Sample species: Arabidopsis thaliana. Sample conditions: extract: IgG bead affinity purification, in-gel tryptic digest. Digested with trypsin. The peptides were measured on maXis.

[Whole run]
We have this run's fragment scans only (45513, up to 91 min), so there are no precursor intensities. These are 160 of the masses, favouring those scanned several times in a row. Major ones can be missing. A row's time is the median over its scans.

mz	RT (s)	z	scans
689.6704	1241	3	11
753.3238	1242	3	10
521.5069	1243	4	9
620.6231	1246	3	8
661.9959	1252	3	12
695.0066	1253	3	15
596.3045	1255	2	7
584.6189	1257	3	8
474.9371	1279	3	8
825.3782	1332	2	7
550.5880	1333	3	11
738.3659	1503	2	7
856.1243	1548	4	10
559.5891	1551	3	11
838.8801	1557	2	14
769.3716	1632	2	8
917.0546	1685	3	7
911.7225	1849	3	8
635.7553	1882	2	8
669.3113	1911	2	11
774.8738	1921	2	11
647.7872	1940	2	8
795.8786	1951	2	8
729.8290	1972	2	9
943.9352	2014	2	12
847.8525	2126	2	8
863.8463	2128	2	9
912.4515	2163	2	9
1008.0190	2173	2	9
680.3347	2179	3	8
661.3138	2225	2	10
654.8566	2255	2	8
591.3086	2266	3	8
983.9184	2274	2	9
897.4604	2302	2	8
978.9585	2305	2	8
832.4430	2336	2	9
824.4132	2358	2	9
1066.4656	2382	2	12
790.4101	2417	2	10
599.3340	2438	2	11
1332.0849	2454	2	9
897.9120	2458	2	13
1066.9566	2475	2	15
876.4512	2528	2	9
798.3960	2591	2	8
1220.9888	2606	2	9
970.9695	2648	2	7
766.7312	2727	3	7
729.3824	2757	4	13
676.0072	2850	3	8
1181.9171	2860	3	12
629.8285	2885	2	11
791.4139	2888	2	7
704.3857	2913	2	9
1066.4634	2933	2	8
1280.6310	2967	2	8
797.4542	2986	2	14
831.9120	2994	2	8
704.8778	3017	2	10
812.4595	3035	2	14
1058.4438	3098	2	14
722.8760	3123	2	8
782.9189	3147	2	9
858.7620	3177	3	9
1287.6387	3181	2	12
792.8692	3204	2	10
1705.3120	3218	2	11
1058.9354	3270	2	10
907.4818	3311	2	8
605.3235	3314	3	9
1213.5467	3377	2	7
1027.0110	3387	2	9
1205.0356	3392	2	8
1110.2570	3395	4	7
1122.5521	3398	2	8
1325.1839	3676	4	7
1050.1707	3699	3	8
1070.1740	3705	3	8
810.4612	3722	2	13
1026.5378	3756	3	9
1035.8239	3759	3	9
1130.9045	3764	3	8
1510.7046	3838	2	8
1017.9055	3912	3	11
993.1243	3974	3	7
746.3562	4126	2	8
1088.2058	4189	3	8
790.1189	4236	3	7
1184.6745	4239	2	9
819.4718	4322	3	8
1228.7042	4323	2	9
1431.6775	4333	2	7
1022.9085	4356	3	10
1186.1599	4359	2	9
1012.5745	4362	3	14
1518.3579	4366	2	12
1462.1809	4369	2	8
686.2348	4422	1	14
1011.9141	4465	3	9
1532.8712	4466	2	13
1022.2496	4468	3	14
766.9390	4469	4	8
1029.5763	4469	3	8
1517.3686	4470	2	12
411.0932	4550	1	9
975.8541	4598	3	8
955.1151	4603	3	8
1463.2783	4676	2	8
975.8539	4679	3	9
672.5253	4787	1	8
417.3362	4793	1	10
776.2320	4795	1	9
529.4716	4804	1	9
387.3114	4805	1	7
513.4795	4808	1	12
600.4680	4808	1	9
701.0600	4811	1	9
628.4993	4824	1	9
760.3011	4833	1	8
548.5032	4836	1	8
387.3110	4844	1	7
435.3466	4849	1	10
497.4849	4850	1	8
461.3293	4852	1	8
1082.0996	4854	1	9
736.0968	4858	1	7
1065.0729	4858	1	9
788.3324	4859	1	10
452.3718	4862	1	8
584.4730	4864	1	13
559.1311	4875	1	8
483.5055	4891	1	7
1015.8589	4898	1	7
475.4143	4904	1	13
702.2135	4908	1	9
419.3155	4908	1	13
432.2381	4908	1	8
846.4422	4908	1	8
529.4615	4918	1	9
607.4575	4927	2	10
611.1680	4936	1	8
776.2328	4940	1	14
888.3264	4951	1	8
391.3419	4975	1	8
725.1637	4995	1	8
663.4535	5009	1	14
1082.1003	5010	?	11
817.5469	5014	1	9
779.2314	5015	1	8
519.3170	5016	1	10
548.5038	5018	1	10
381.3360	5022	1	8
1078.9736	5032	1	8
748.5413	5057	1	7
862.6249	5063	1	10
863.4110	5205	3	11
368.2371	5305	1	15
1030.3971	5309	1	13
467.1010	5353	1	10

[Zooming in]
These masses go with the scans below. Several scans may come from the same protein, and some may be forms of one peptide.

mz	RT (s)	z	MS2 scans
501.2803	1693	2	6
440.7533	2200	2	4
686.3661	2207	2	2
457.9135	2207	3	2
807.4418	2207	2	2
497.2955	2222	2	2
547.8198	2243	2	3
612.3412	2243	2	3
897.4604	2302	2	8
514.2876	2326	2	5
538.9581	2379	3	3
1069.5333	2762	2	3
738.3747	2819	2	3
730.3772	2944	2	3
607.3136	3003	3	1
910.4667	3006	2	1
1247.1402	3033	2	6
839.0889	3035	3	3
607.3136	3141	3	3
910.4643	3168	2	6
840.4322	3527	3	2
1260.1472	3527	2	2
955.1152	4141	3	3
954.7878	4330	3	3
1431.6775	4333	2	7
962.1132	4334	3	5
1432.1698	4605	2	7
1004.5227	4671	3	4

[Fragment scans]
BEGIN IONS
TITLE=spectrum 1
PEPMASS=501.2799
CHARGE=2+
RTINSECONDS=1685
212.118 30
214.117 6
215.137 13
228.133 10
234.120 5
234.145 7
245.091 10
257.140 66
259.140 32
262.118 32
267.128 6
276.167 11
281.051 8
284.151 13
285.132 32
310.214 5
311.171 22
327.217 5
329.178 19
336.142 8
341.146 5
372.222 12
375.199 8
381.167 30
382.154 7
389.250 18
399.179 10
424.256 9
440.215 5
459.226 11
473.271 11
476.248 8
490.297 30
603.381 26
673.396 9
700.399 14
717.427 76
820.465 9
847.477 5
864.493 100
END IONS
Sequence: HFNITLTR (99%)
Identified fragments: 276.17 (y_2), 389.25 (y_3), 490.30 (y_4), 603.38 (y_5), 717.43 (y_6), 864.49 (y_7), 285.13 (b_2), 399.18 (b_3), 259.14 (y_2-17), 372.22 (y_3-17), 473.27 (y_4-17), 700.40 (y_6-17), 847.48 (y_7-17), 267.13 (b_2-18), 381.17 (b_3-18), 382.15 (b_3-17), 257.14 (a_2), 228.13 (int(NI)), 262.12 (int(FN)), 476.25 (int(FNIT))

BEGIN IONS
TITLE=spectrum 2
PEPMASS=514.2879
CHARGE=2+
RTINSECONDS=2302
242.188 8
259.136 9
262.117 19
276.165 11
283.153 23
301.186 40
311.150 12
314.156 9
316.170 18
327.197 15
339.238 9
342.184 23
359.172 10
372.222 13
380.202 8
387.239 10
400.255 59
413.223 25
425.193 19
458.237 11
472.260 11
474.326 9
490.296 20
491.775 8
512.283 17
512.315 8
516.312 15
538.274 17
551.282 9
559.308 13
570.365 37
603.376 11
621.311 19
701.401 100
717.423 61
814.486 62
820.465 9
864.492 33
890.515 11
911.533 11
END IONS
Relative to scan 1, the neutral mass is about 26.02 Da heavier. Shared peaks include scan 1's y_2, y_4, y_5, y_6 and y_7. Shifted by that mass: that scan's b_2 to 311.15, b_3 to 425.19.
Sequence: (+26)-HFNITLTR (85%)
Identified fragments: 276.17 (y_2), 490.30 (y_4), 603.38 (y_5), 717.42 (y_6), 864.49 (y_7), 311.15 (b_2), 425.19 (b_3), 538.27 (b_4), 259.14 (y_2-17), 372.22 (y_3-17), 621.31 (b_5-18), 283.15 (a_2)

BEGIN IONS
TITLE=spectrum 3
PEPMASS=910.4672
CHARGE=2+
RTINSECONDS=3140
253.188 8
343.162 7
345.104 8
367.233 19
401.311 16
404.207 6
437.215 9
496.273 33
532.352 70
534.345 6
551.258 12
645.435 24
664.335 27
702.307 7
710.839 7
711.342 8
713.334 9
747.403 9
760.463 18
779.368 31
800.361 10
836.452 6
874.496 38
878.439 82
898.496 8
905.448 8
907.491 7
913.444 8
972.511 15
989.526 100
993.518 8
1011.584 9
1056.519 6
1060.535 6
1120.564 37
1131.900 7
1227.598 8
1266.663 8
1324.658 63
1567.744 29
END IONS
Sequence: (+26)-IINEPTAAALSYGMTNK (85%)
Identified fragments: 713.33 (y_6), 800.36 (y_7), 913.44 (y_8), 1227.60 (y_12), 1324.66 (y_13), 1567.74 (y_15), 253.19 (b_2), 367.23 (b_3), 496.27 (b_4), 836.45 (b_8), 907.49 (b_9), 747.40 (b_7-18)

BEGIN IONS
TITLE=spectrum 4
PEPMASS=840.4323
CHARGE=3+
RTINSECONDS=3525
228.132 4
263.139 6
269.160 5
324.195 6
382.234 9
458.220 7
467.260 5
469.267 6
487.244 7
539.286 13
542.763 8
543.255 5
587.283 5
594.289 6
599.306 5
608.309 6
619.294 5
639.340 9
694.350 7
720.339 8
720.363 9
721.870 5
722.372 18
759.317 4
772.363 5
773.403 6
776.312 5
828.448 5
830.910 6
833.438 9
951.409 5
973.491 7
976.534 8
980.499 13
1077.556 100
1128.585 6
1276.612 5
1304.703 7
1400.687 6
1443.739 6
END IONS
Sequence: (+26)-IELSSTSQTEINLPFITADASGAK (35%)
Identified fragments: 619.29 (y_7), 720.36 (y_8), 833.44 (y_9), 980.50 (y_10), 1077.56 (y_11), 539.29 (y_11(2+)), 1304.70 (y_13), 382.23 (b_3), 469.27 (b_4), 973.49 (b_9), 639.34 (b_6-18)

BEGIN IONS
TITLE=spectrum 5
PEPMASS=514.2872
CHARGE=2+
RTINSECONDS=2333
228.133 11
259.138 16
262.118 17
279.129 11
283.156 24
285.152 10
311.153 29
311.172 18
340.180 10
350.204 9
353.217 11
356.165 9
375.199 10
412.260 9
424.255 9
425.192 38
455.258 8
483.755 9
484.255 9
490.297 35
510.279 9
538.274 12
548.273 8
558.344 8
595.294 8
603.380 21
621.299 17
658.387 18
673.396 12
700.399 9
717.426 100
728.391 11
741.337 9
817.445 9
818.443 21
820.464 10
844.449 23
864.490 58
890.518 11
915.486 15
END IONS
The same precursor as scan 2. Recurring here: that scan's b_2, b_3, b_4, y_4, y_5, y_6 and y_7.
Sequence: (+26)-HFNITLTR (85%)
Identified fragments: 490.30 (y_4), 603.38 (y_5), 717.43 (y_6), 864.49 (y_7), 311.15 (b_2), 425.19 (b_3), 538.27 (b_4), 259.14 (y_2-17), 700.40 (y_6-17), 283.16 (a_2), 510.28 (a_4), 228.13 (int(NI)), 262.12 (int(FN)), 375.20 (int(FNI))

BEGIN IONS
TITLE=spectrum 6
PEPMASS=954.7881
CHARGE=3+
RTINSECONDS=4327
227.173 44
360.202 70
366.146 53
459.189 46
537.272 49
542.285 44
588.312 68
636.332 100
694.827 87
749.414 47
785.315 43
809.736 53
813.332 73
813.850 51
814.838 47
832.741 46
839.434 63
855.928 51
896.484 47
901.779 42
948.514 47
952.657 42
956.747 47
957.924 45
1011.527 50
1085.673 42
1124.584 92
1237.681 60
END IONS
Sequence: ATNGDTFLGGEDFDNALLDFLVNEFK (90%)
Identified fragments: 537.27 (y_4), 636.33 (y_5), 749.41 (y_6), 896.48 (y_7), 1011.53 (y_8), 1124.58 (y_9), 1237.68 (y_10), 459.19 (b_5)

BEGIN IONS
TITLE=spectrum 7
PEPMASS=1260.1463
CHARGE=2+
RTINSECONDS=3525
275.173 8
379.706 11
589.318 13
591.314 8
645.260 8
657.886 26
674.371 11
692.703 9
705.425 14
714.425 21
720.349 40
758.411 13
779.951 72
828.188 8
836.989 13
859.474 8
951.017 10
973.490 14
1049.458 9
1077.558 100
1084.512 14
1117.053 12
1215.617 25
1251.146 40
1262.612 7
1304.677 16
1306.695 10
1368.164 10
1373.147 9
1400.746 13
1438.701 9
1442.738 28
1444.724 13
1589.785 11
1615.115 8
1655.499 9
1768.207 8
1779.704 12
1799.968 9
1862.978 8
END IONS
Sequence: (+26)-IELSSTSQTEINLPFITADASGAK (35%)
Identified fragments: 275.17 (y_3), 720.35 (y_8), 1077.56 (y_11), 1304.68 (y_13), 1862.98 (y_18), 973.49 (b_9), 1215.62 (b_11), 1442.74 (b_13), 1799.97 (b_16), 1400.75 (y_14-17), 1117.05 (y_22-18(2+)), 1084.51 (b_10-18), 1251.15 (precursor-18(2+))

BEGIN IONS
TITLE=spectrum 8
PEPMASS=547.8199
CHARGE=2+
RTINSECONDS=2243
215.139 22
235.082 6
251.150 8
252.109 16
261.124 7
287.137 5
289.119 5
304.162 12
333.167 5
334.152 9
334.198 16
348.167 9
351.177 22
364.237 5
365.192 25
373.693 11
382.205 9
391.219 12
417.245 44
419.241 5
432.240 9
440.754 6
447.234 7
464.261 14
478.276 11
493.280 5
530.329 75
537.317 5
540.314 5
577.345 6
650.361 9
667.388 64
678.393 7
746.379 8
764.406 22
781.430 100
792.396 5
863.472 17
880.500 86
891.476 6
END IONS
Sequence: TLVNHLIER (99%)
Identified fragments: 304.16 (y_2), 417.25 (y_3), 530.33 (y_4), 667.39 (y_5), 334.20 (y_5(2+)), 781.43 (y_6), 391.22 (y_6(2+)), 880.50 (y_7), 440.75 (y_7(2+)), 215.14 (b_2), 678.39 (b_6), 287.14 (y_2-17), 650.36 (y_5-17), 764.41 (y_6-17), 863.47 (y_7-17), 432.24 (y_7-17(2+)), 251.15 (int(HL)), 252.11 (int(NH)), 351.18 (int(VNH)), 364.24 (int(HLI)), 365.19 (int(NHL)), 464.26 (int(LVNH)), 478.28 (int(NHLI)), 493.28 (int(HLIE))

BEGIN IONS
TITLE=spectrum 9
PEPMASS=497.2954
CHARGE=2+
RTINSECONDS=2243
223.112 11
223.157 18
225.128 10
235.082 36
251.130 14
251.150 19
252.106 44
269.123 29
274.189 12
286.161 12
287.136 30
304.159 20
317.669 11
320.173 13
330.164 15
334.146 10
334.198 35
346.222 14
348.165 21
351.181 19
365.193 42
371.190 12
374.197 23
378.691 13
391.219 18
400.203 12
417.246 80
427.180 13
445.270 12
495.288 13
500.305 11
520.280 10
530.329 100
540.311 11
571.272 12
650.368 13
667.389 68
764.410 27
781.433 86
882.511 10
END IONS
Against scan 8, the neutral mass is about 101.05 Da lighter. Recurring here: that scan's y_2, y_3, y_4, y_5, y_5(2+), y_6 and y_6(2+).
Sequence: LVNHLIER (99%)
Identified fragments: 304.16 (y_2), 417.25 (y_3), 530.33 (y_4), 667.39 (y_5), 334.20 (y_5(2+)), 781.43 (y_6), 391.22 (y_6(2+)), 287.14 (y_2-17), 650.37 (y_5-17), 764.41 (y_6-17), 223.16 (int(HL-28)), 251.15 (int(HL)), 365.19 (int(NHL))

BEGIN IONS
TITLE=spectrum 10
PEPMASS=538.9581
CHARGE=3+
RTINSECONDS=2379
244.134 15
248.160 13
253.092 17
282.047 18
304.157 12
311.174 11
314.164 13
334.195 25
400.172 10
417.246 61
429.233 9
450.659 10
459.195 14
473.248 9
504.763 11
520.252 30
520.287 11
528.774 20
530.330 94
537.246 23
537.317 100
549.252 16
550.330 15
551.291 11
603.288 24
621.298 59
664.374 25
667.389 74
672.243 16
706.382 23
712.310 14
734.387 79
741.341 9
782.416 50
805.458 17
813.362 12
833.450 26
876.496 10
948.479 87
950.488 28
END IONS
Compared with scan 8, this peptide measures about 520.23 Da heavier. The peaks in common include scan 8's y_3, y_4, y_5 and y_5(2+).
Sequence: SRFETLVN(deam)HLIER (99%)
Identified fragments: 417.25 (y_3), 530.33 (y_4), 667.39 (y_5), 334.20 (y_5(2+)), 782.42 (y_6), 520.25 (b_4), 621.30 (b_5), 734.39 (b_6), 833.45 (b_7), 948.48 (b_8), 603.29 (b_5-18), 805.46 (a_7), 253.09 (int(N(deam)H)), 429.23 (int(TLVN(deam)))

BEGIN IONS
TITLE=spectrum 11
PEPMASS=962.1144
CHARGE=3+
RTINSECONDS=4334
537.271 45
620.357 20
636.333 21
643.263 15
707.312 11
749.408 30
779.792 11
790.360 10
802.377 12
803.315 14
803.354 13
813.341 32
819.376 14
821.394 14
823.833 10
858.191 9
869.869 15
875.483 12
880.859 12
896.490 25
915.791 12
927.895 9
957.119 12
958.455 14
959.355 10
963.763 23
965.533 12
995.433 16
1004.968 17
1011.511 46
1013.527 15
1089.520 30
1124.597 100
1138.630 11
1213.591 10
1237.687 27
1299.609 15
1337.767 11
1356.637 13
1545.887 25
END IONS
Sequence: ATNGDTFLGGEDFDNALLDFLVNEFK with a sodium ion in place of a proton (+21.982 Da) (unlocalised) (40%)
Identified fragments: 537.27 (y_4), 636.33 (y_5), 749.41 (y_6), 896.49 (y_7), 1011.51 (y_8), 1124.60 (y_9), 1237.69 (y_10), 1089.52 (y_19(2+)), 1213.59 (y_21(2+)), 1299.61 (y_23(2+)), 1356.64 (y_24(2+)), 707.31 (b_7), 802.38 (b_8-18), 803.35 (b_8-17)

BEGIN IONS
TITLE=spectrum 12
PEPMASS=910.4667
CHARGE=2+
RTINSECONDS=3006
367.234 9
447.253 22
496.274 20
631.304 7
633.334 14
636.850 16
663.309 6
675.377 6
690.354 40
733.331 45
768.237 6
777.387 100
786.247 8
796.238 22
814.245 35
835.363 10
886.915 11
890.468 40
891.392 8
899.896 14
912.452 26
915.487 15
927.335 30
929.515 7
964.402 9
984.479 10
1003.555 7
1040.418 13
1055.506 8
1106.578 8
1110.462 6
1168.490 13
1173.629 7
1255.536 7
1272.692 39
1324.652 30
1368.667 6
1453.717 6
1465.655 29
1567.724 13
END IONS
Sequence: (+26)-IINEPTAAALSYGMTNK (40%)
Identified fragments: 984.48 (y_9), 1055.51 (y_10), 1324.65 (y_13), 1453.72 (y_14), 1567.72 (y_15), 367.23 (b_3), 496.27 (b_4), 890.47 (b_9-17), 1003.56 (b_10-17)

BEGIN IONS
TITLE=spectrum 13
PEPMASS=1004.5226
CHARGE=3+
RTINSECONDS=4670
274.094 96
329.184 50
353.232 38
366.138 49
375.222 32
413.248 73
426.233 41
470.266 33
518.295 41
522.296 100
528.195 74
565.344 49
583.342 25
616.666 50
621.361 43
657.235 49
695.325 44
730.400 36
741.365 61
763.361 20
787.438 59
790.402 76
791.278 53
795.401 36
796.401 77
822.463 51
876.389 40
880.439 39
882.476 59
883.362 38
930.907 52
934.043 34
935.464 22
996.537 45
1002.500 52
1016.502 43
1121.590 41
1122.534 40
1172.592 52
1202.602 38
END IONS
Sequence: EGLIAVFDLGGGTFDVSVLEISNGVFEVK (85%)
Identified fragments: 375.22 (y_3), 522.30 (y_4), 621.36 (y_5), 1121.59 (y_10), 413.25 (b_4), 583.34 (b_6), 730.40 (b_7), 882.48 (y_16-18(2+)), 565.34 (b_6-18)

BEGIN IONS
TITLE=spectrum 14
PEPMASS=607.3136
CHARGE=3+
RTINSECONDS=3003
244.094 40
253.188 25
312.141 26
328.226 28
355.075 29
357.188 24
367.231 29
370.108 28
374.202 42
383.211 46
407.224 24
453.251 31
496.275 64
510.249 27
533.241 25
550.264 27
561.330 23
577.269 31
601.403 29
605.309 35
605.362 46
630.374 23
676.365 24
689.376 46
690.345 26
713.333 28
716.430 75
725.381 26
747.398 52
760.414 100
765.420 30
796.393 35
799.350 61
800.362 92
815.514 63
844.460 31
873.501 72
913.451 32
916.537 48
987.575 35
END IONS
The same neutral mass as scan 3, at another charge, but 2 min earlier. Recurring here: scan 3's b_2, b_3, b_4, y_6, y_7 and y_8.
Sequence: (+26)-IINEPTAAALSYGMTNK (85%)
Identified fragments: 550.26 (y_5), 713.33 (y_6), 800.36 (y_7), 913.45 (y_8), 253.19 (b_2), 367.23 (b_3), 496.28 (b_4), 765.42 (b_7), 533.24 (y_5-17), 605.31 (y_12-18(2+)), 676.37 (b_6-18), 747.40 (b_7-18)

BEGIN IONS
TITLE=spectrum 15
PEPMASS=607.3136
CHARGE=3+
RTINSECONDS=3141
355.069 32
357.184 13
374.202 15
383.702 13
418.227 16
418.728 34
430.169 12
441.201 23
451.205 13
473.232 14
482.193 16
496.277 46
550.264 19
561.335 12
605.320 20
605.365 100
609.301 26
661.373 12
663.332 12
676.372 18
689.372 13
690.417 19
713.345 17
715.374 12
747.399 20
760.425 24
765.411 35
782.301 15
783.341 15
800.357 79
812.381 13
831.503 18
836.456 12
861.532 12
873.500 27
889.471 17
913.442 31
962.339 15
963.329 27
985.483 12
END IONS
Sequence: (+26)-IINEPTAAALSYGMTNK (35%)
Identified fragments: 550.26 (y_5), 800.36 (y_7), 913.44 (y_8), 496.28 (b_4), 765.41 (b_7), 836.46 (b_8), 783.34 (y_7-17), 676.37 (b_6-18), 747.40 (b_7-18), 889.47 (b_9-18)

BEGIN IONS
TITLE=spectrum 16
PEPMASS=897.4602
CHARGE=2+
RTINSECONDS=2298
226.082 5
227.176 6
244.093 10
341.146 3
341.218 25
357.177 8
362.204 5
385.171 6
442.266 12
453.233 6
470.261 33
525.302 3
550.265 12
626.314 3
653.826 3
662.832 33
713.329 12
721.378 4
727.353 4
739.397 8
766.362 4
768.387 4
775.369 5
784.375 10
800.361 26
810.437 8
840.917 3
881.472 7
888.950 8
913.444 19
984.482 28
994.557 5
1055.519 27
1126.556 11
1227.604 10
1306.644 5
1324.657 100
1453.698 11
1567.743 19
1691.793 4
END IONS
Relative to scan 14, the neutral mass is about 26.01 Da lighter. Shared peaks include that scan's y_5, y_6, y_7 and y_8. Shifted by that mass: that scan's b_2 to 227.18, b_3 to 341.22, b_4 to 470.26, b_7 to 739.40.
Sequence: IINEPTAAALSYGMTNK (99%)
Identified fragments: 362.20 (y_3), 550.27 (y_5), 713.33 (y_6), 800.36 (y_7), 913.44 (y_8), 984.48 (y_9), 1055.52 (y_10), 1126.56 (y_11), 1227.60 (y_12), 1324.66 (y_13), 662.83 (y_13(2+)), 1453.70 (y_14), 727.35 (y_14(2+)), 1567.74 (y_15), 784.38 (y_15(2+)), 840.92 (y_16(2+)), 227.18 (b_2), 341.22 (b_3), 470.26 (b_4), 739.40 (b_7), 810.44 (b_8), 881.47 (b_9), 994.56 (b_10), 1306.64 (y_13-18), 653.83 (y_13-18(2+)), 775.37 (y_15-18(2+)), 453.23 (b_4-17), 442.27 (a_4), 888.95 (precursor-17(2+)), 226.08 (int(NE-18)), 244.09 (int(NE)), 341.15 (int(NEP)), 357.18 (int(INE)), 525.30 (int(PTAAAL))

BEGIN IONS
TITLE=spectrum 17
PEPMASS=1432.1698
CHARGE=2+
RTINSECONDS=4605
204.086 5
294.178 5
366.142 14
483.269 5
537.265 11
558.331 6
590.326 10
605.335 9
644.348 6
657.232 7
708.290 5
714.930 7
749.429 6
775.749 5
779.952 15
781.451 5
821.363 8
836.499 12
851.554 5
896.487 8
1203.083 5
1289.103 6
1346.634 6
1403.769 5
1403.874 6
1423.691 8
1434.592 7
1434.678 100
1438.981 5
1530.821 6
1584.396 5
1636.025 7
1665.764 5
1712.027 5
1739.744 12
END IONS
Against scan 6, this peptide measures about 0.98 Da heavier. Shared peaks include scan 6's y_4, y_6 and y_7.
Sequence: ATN(deam)GDTFLGGEDFDNALLDFLVNEFK (75%)
Identified fragments: 294.18 (y_2), 537.27 (y_4), 749.43 (y_6), 896.49 (y_7), 708.29 (b_7), 821.36 (b_8), 1739.74 (b_17)

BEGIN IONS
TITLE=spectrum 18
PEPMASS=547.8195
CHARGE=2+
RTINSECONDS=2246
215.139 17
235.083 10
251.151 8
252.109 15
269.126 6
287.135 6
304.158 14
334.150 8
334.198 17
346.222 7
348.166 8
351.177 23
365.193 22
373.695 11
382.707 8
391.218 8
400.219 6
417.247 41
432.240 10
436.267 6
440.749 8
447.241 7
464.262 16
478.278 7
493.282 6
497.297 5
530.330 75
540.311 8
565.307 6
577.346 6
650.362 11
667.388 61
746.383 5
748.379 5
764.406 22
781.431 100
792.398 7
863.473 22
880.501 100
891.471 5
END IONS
Same precursor as scan 8 and at about the same time. Recurring here: that scan's y_3, y_4, y_5, y_5(2+), y_6, y_6(2+), y_7 and y_7(2+).
Sequence: TLVNHLIER (99%)
Identified fragments: 304.16 (y_2), 417.25 (y_3), 530.33 (y_4), 667.39 (y_5), 334.20 (y_5(2+)), 781.43 (y_6), 391.22 (y_6(2+)), 880.50 (y_7), 440.75 (y_7(2+)), 497.30 (y_8(2+)), 215.14 (b_2), 565.31 (b_5), 287.14 (y_2-17), 400.22 (y_3-17), 650.36 (y_5-17), 764.41 (y_6-17), 382.71 (y_6-17(2+)), 863.47 (y_7-17), 432.24 (y_7-17(2+)), 251.15 (int(HL)), 252.11 (int(NH)), 351.18 (int(VNH)), 365.19 (int(NHL)), 464.26 (int(LVNH)), 478.28 (int(NHLI))

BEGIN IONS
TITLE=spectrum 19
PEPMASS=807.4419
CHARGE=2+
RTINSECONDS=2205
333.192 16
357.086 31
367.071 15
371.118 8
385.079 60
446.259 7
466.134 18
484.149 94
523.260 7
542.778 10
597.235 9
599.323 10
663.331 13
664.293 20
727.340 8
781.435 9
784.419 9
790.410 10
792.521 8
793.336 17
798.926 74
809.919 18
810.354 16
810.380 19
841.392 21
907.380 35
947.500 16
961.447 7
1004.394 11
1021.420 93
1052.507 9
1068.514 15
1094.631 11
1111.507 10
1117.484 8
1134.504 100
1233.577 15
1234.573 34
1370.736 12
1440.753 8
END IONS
Sequence: SRFETLVNHLIER (99%)
Identified fragments: 781.44 (y_6), 1094.63 (y_9), 1370.74 (y_11), 947.50 (b_8), 542.78 (b_9(2+)), 599.32 (b_10(2+)), 798.93 (precursor-17(2+))

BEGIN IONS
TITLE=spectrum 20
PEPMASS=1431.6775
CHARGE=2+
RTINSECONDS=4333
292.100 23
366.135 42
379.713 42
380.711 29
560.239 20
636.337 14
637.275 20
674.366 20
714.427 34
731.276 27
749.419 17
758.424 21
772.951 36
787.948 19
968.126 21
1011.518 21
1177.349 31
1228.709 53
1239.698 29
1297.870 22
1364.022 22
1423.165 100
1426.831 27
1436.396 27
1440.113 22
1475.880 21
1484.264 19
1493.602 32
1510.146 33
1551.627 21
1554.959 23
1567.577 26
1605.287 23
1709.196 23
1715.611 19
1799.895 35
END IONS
Same neutral mass as scan 6, at another charge and at about the same time. Recurring here: scan 6's y_5, y_6 and y_8.
Sequence: ATNGDTFLGGEDFDNALLDFLVNEFK (60%)
Identified fragments: 636.34 (y_5), 749.42 (y_6), 1011.52 (y_8), 1799.90 (y_15), 560.24 (b_6), 1423.17 (precursor-17(2+))

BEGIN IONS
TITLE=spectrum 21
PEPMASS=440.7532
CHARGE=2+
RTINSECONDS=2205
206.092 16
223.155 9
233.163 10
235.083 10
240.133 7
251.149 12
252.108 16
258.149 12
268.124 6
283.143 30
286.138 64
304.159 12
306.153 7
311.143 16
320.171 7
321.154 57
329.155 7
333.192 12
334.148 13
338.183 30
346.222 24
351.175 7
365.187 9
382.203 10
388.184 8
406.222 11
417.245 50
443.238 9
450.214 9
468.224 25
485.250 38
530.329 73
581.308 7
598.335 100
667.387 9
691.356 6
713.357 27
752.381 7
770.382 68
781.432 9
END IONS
Compared with scan 9, the neutral mass is about 113.08 Da lighter. The peaks in common include scan 9's y_2, y_3, y_4, y_5 and y_6.
Sequence: VNHLIER (98%)
Identified fragments: 304.16 (y_2), 417.25 (y_3), 530.33 (y_4), 667.39 (y_5), 781.43 (y_6), 351.18 (b_3), 334.15 (b_3-17)

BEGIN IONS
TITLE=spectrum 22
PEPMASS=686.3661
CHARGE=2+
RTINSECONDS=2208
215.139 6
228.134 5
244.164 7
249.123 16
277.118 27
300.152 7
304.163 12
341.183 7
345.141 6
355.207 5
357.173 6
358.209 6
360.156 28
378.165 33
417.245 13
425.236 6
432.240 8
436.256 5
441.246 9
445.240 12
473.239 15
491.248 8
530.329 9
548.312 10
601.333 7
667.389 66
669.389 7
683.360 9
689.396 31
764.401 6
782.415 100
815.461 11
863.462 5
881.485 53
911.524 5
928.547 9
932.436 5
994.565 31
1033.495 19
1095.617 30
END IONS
Relative to scan 10, the neutral mass is about 243.13 Da lighter. The peaks in common include scan 10's y_3, y_4, y_5 and y_6. Shifted by that mass: scan 10's b_4 to 277.12 (b_2 here), b_5 to 378.17 (b_3 here), b_6 to 491.25 (b_4 here).
Sequence: FETLVN(deam)HLIER (99%)
Identified fragments: 304.16 (y_2), 417.25 (y_3), 530.33 (y_4), 667.39 (y_5), 782.42 (y_6), 881.49 (y_7), 441.25 (y_7(2+)), 994.57 (y_8), 1095.62 (y_9), 548.31 (y_9(2+)), 277.12 (b_2), 378.17 (b_3), 491.25 (b_4), 764.40 (y_6-18), 432.24 (y_7-18(2+)), 360.16 (b_3-18), 473.24 (b_4-18), 249.12 (a_2), 215.14 (int(TL))

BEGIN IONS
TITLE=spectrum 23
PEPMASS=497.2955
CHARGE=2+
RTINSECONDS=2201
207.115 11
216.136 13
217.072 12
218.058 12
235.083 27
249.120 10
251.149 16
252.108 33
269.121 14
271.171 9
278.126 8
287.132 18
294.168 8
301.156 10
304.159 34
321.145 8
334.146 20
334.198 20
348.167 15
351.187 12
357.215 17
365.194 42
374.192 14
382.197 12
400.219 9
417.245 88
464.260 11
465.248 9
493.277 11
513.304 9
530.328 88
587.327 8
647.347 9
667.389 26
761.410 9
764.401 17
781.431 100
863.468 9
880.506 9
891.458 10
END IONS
Same precursor as scan 9. The peaks in common include that scan's y_2, y_3, y_4, y_5, y_5(2+) and y_6.
Sequence: LVNHLIER (99%)
Identified fragments: 304.16 (y_2), 417.25 (y_3), 530.33 (y_4), 667.39 (y_5), 334.20 (y_5(2+)), 781.43 (y_6), 880.51 (y_7), 464.26 (b_4), 287.13 (y_2-17), 400.22 (y_3-17), 513.30 (y_4-17), 764.40 (y_6-17), 863.47 (y_7-17), 251.15 (int(HL)), 252.11 (int(NH)), 365.19 (int(NHL)), 493.28 (int(HLIE))

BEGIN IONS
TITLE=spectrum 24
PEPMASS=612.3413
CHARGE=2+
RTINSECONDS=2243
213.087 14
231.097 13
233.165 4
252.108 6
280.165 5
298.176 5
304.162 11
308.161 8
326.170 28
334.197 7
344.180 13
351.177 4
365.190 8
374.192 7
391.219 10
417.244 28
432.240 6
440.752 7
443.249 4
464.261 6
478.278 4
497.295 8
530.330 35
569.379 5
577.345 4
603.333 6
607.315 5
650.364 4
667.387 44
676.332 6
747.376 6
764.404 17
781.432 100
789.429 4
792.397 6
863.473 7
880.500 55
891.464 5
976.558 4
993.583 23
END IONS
Relative to scan 8, the neutral mass is about 129.04 Da heavier. Recurring here: that scan's y_3, y_4, y_5, y_5(2+), y_6, y_6(2+), y_7 and y_7(2+). Moved by the same mass: that scan's b_2 to 344.18 (b_3 here).
Sequence: ETLVNHLIER (99%)
Identified fragments: 304.16 (y_2), 417.24 (y_3), 530.33 (y_4), 667.39 (y_5), 334.20 (y_5(2+)), 781.43 (y_6), 391.22 (y_6(2+)), 880.50 (y_7), 440.75 (y_7(2+)), 993.58 (y_8), 497.30 (y_8(2+)), 231.10 (b_2), 344.18 (b_3), 443.25 (b_4), 650.36 (y_5-17), 764.40 (y_6-17), 863.47 (y_7-17), 432.24 (y_7-17(2+)), 976.56 (y_8-17), 213.09 (b_2-18), 326.17 (b_3-18), 789.43 (b_7-18), 603.33 (precursor-18(2+)), 252.11 (int(NH)), 351.18 (int(VNH)), 365.19 (int(NHL)), 464.26 (int(LVNH)), 478.28 (int(NHLI))

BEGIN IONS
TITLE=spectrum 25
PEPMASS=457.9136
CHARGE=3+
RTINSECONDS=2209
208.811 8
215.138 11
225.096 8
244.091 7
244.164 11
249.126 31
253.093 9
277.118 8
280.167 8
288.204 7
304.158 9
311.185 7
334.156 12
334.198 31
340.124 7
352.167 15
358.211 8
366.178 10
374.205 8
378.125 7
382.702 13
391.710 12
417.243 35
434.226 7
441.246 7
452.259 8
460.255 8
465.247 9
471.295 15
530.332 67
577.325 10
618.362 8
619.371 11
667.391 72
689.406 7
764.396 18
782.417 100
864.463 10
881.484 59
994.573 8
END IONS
The same neutral mass as scan 22, in a different charge state and at about the same time. Shared peaks include that scan's y_2, y_3, y_4, y_5, y_6, y_7, y_7(2+) and y_8.
Sequence: FETLVN(deam)HLIER (99%)
Identified fragments: 304.16 (y_2), 417.24 (y_3), 530.33 (y_4), 667.39 (y_5), 334.20 (y_5(2+)), 782.42 (y_6), 391.71 (y_6(2+)), 881.48 (y_7), 441.25 (y_7(2+)), 994.57 (y_8), 277.12 (b_2), 764.40 (y_6-18), 382.70 (y_6-18(2+)), 864.46 (y_7-17), 249.13 (a_2), 215.14 (int(TL)), 225.10 (int(N(deam)H-28)), 253.09 (int(N(deam)H)), 366.18 (int(N(deam)HL)), 465.25 (int(LVN(deam)H))

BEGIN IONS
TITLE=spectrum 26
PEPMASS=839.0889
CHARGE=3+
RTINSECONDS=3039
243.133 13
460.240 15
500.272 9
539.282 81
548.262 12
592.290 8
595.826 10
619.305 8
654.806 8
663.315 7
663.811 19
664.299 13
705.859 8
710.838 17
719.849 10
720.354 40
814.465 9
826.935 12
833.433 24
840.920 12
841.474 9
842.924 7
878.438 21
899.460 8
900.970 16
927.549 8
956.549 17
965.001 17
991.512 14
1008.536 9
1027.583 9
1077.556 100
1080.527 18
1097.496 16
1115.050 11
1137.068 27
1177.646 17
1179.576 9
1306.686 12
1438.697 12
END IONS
Sequence: IELSSTSQTEINLPFITADASGAK plus a sodium ion in place of a proton (+21.982 Da), site not determined (40%)
Identified fragments: 548.26 (y_6), 619.31 (y_7), 720.35 (y_8), 833.43 (y_9), 1077.56 (y_11), 539.28 (y_11(2+)), 595.83 (y_12(2+)), 899.46 (y_17(2+)), 1080.53 (y_21(2+)), 1137.07 (y_22(2+)), 243.13 (b_2), 1438.70 (b_13)

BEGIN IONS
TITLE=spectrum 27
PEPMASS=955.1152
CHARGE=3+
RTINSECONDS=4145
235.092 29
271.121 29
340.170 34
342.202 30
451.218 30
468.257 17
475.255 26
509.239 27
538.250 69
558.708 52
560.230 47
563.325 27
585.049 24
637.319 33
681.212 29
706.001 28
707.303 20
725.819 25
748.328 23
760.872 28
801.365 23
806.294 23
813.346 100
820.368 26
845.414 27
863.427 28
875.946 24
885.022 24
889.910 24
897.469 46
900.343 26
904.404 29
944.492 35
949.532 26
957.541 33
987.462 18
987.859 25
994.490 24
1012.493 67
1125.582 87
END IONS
Against scan 6, this peptide measures about 0.98 Da heavier. Moved by the same mass: that scan's y_4 to 538.25, y_5 to 637.32, y_7 to 897.47, y_8 to 1012.49, y_9 to 1125.58.
Sequence: ATNGDTFLGGEDFDNALLDFLVN(deam)EFK (70%)
Identified fragments: 538.25 (y_4), 637.32 (y_5), 897.47 (y_7), 1012.49 (y_8), 1125.58 (y_9), 560.23 (b_6), 707.30 (b_7), 994.49 (y_8-18), 342.20 (int(LLD)), 475.26 (int(DFLV))

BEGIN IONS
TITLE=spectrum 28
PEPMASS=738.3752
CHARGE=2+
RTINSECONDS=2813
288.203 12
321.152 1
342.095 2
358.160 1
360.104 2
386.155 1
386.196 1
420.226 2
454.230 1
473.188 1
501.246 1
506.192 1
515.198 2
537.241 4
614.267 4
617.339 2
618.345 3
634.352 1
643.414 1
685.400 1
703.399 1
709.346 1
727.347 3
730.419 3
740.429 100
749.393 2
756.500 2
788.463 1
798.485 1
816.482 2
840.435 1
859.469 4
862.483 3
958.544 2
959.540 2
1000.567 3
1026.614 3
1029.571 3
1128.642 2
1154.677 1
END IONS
Sequence: (ac)-EVDEVLLVGGM(ox)TR (40%)
Identified fragments: 537.24 (y_5), 749.39 (y_7), 862.48 (y_8), 386.16 (b_3), 515.20 (b_4), 614.27 (b_5), 727.35 (b_6), 840.44 (b_7), 685.40 (y_7-64), 798.49 (y_8-64), 709.35 (b_6-18), 358.16 (a_3)

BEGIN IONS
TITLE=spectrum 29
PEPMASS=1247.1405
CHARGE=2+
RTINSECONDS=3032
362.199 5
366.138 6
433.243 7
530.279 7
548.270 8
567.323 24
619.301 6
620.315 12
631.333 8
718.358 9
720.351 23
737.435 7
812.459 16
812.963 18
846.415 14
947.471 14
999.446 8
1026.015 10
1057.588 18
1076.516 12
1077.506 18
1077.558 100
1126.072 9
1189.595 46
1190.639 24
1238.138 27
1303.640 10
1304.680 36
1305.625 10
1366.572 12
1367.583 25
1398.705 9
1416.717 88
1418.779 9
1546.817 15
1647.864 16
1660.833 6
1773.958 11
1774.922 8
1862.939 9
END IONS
Sequence: IELSSTSQTEINLPFITADASGAK (99%)
Identified fragments: 362.20 (y_4), 433.24 (y_5), 548.27 (y_6), 619.30 (y_7), 720.35 (y_8), 1077.56 (y_11), 1190.64 (y_12), 1304.68 (y_13), 1546.82 (y_15), 1647.86 (y_16), 1862.94 (y_18), 1026.02 (y_20(2+)), 1126.07 (y_22(2+)), 530.28 (b_5), 631.33 (b_6), 718.36 (b_7), 846.42 (b_8), 947.47 (b_9), 1076.52 (b_10), 1189.60 (b_11), 1303.64 (b_12), 1416.72 (b_13), 1660.83 (b_15), 1773.96 (b_16), 1398.71 (b_13-18), 1238.14 (precursor-18(2+))

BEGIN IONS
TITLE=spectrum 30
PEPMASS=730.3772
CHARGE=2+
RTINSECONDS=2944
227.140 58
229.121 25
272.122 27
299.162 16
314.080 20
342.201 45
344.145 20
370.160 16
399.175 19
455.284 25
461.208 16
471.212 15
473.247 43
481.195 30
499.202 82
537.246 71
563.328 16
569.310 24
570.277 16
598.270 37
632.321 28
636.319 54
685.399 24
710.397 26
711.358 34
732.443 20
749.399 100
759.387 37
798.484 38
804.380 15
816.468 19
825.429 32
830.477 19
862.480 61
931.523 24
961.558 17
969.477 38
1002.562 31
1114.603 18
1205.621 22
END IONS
Sequence: (+26)-EVDEVLLVGGM(ox)TR (90%)
Identified fragments: 537.25 (y_5), 636.32 (y_6), 749.40 (y_7), 862.48 (y_8), 961.56 (y_9), 1205.62 (y_11), 370.16 (b_3), 499.20 (b_4), 598.27 (b_5), 711.36 (b_6), 473.25 (y_5-64), 685.40 (y_7-64), 798.48 (y_8-64), 481.20 (b_4-18), 227.14 (a_2), 471.21 (a_4), 570.28 (a_5), 229.12 (int(EV)), 342.20 (int(EVL)), 344.15 (int(VDE)), 455.28 (int(EVLL))

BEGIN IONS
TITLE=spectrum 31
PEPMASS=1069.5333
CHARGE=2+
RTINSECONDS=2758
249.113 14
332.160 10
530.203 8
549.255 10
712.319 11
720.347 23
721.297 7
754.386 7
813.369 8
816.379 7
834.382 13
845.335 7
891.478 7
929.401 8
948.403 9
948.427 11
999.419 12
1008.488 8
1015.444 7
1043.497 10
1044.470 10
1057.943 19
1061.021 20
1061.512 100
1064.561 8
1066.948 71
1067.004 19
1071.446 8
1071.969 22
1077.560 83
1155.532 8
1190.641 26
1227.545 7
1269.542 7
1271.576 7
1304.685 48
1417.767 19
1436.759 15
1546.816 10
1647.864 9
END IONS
Compared with scan 29, this peptide measures about 355.21 Da lighter. The peaks in common include that scan's y_8, y_11, y_12, y_13, y_15 and y_16. Shifted by that mass: scan 29's b_10 to 721.30 (b_7 here), b_11 to 834.38 (b_8 here), b_12 to 948.43 (b_9 here), b_13 to 1061.51 (b_10 here).
Sequence: SSTSQTEINLPFITADASGAK (90%)
Identified fragments: 720.35 (y_8), 1077.56 (y_11), 1190.64 (y_12), 1304.69 (y_13), 1417.77 (y_14), 1546.82 (y_15), 1647.86 (y_16), 721.30 (b_7), 834.38 (b_8), 948.43 (b_9), 1061.51 (b_10), 816.38 (b_8-18), 1043.50 (b_10-18), 1061.02 (precursor-17(2+))

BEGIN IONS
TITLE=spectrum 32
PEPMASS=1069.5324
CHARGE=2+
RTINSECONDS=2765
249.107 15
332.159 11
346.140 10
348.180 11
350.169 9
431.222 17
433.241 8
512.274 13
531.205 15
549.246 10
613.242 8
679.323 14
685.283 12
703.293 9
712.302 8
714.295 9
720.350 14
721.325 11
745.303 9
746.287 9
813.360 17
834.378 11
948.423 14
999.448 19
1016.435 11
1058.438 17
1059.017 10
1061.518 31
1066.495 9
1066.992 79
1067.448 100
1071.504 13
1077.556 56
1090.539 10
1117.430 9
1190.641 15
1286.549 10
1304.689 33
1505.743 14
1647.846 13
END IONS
Same precursor as scan 31 and at about the same time. Recurring here: that scan's b_8, b_9, b_10, y_8, y_11, y_12, y_13 and y_16.
Sequence: SSTSQTEINLPFITADASGAK (90%)
Identified fragments: 433.24 (y_5), 720.35 (y_8), 1077.56 (y_11), 1190.64 (y_12), 1304.69 (y_13), 1647.85 (y_16), 834.38 (b_8), 948.42 (b_9), 1061.52 (b_10), 703.29 (b_7-18)

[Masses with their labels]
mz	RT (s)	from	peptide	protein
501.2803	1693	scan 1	HFNITLTR	HSP70-10
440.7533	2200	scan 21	VNHLIER	HSP70-10
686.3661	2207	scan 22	FETLVN(deam)HLIER	HSP70-10
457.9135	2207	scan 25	FETLVN(deam)HLIER	HSP70-10
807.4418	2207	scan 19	SRFETLVNHLIER	HSP70-10
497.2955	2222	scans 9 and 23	LVNHLIER	HSP70-10
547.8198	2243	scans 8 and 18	TLVNHLIER	HSP70-10
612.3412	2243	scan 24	ETLVNHLIER	HSP70-10
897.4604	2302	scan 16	IINEPTAAALSYGMTNK	HSP70-10
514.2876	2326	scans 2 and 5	(+26)-HFNITLTR	HSP70-10
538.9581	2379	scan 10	SRFETLVN(deam)HLIER	HSP70-10
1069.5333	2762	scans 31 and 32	SSTSQTEINLPFITADASGAK	HSP70-10
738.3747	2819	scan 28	(ac)-EVDEVLLVGGM(ox)TR (only a guess)	HSP70-10 (or a close relative), if the peptide is right
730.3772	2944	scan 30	(+26)-EVDEVLLVGGM(ox)TR	HSP70-10 (or a close relative)
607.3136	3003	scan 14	(+26)-IINEPTAAALSYGMTNK	HSP70-10
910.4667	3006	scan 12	(+26)-IINEPTAAALSYGMTNK (only a guess)	HSP70-10, if the peptide is right
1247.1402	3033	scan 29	IELSSTSQTEINLPFITADASGAK	HSP70-10
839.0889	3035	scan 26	IELSSTSQTEINLPFITADASGAK with a sodium ion in place of a proton (+21.982 Da); the site is not settled (only a guess)	HSP70-10, if the peptide is right
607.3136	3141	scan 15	(+26)-IINEPTAAALSYGMTNK (only a guess)	HSP70-10, if the peptide is right
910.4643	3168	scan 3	(+26)-IINEPTAAALSYGMTNK	HSP70-10
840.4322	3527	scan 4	(+26)-IELSSTSQTEINLPFITADASGAK (only a guess)	HSP70-10, if the peptide is right
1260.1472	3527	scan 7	(+26)-IELSSTSQTEINLPFITADASGAK (only a guess)	HSP70-10, if the peptide is right
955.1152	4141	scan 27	ATNGDTFLGGEDFDNALLDFLVN(deam)EFK (uncertain)	HSP70-10, if the peptide is right
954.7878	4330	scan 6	ATNGDTFLGGEDFDNALLDFLVNEFK	HSP70-10
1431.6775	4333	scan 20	ATNGDTFLGGEDFDNALLDFLVNEFK (uncertain)	HSP70-10, if the peptide is right
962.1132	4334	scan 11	ATNGDTFLGGEDFDNALLDFLVNEFK + a sodium ion in place of a proton (+21.982 Da) (site open) (only a guess)	HSP70-10, if the peptide is right
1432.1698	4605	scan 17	ATN(deam)GDTFLGGEDFDNALLDFLVNEFK (uncertain)	HSP70-10, if the peptide is right
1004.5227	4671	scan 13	EGLIAVFDLGGGTFDVSVLEISNGVFEVK	HSP70-10

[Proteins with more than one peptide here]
- Scans 1, 2, 3, 5, 6, 8, 9, 10, 13, 14, 16, 18, 19, 21, 22, 23, 24, 25, 29, 30, 31 and 32: 13 peptides of Heat shock 70 kDa protein 10, mitochondrial (HSP70-10, Q9LDZ0). These scans cover residues 223-294, 320-364 and 382-394 of its 682 residues. 1 of the peptides could also come from a close relative. Scans 4, 7, 11, 12, 15, 17, 20, 26, 27 and 28 may belong here too.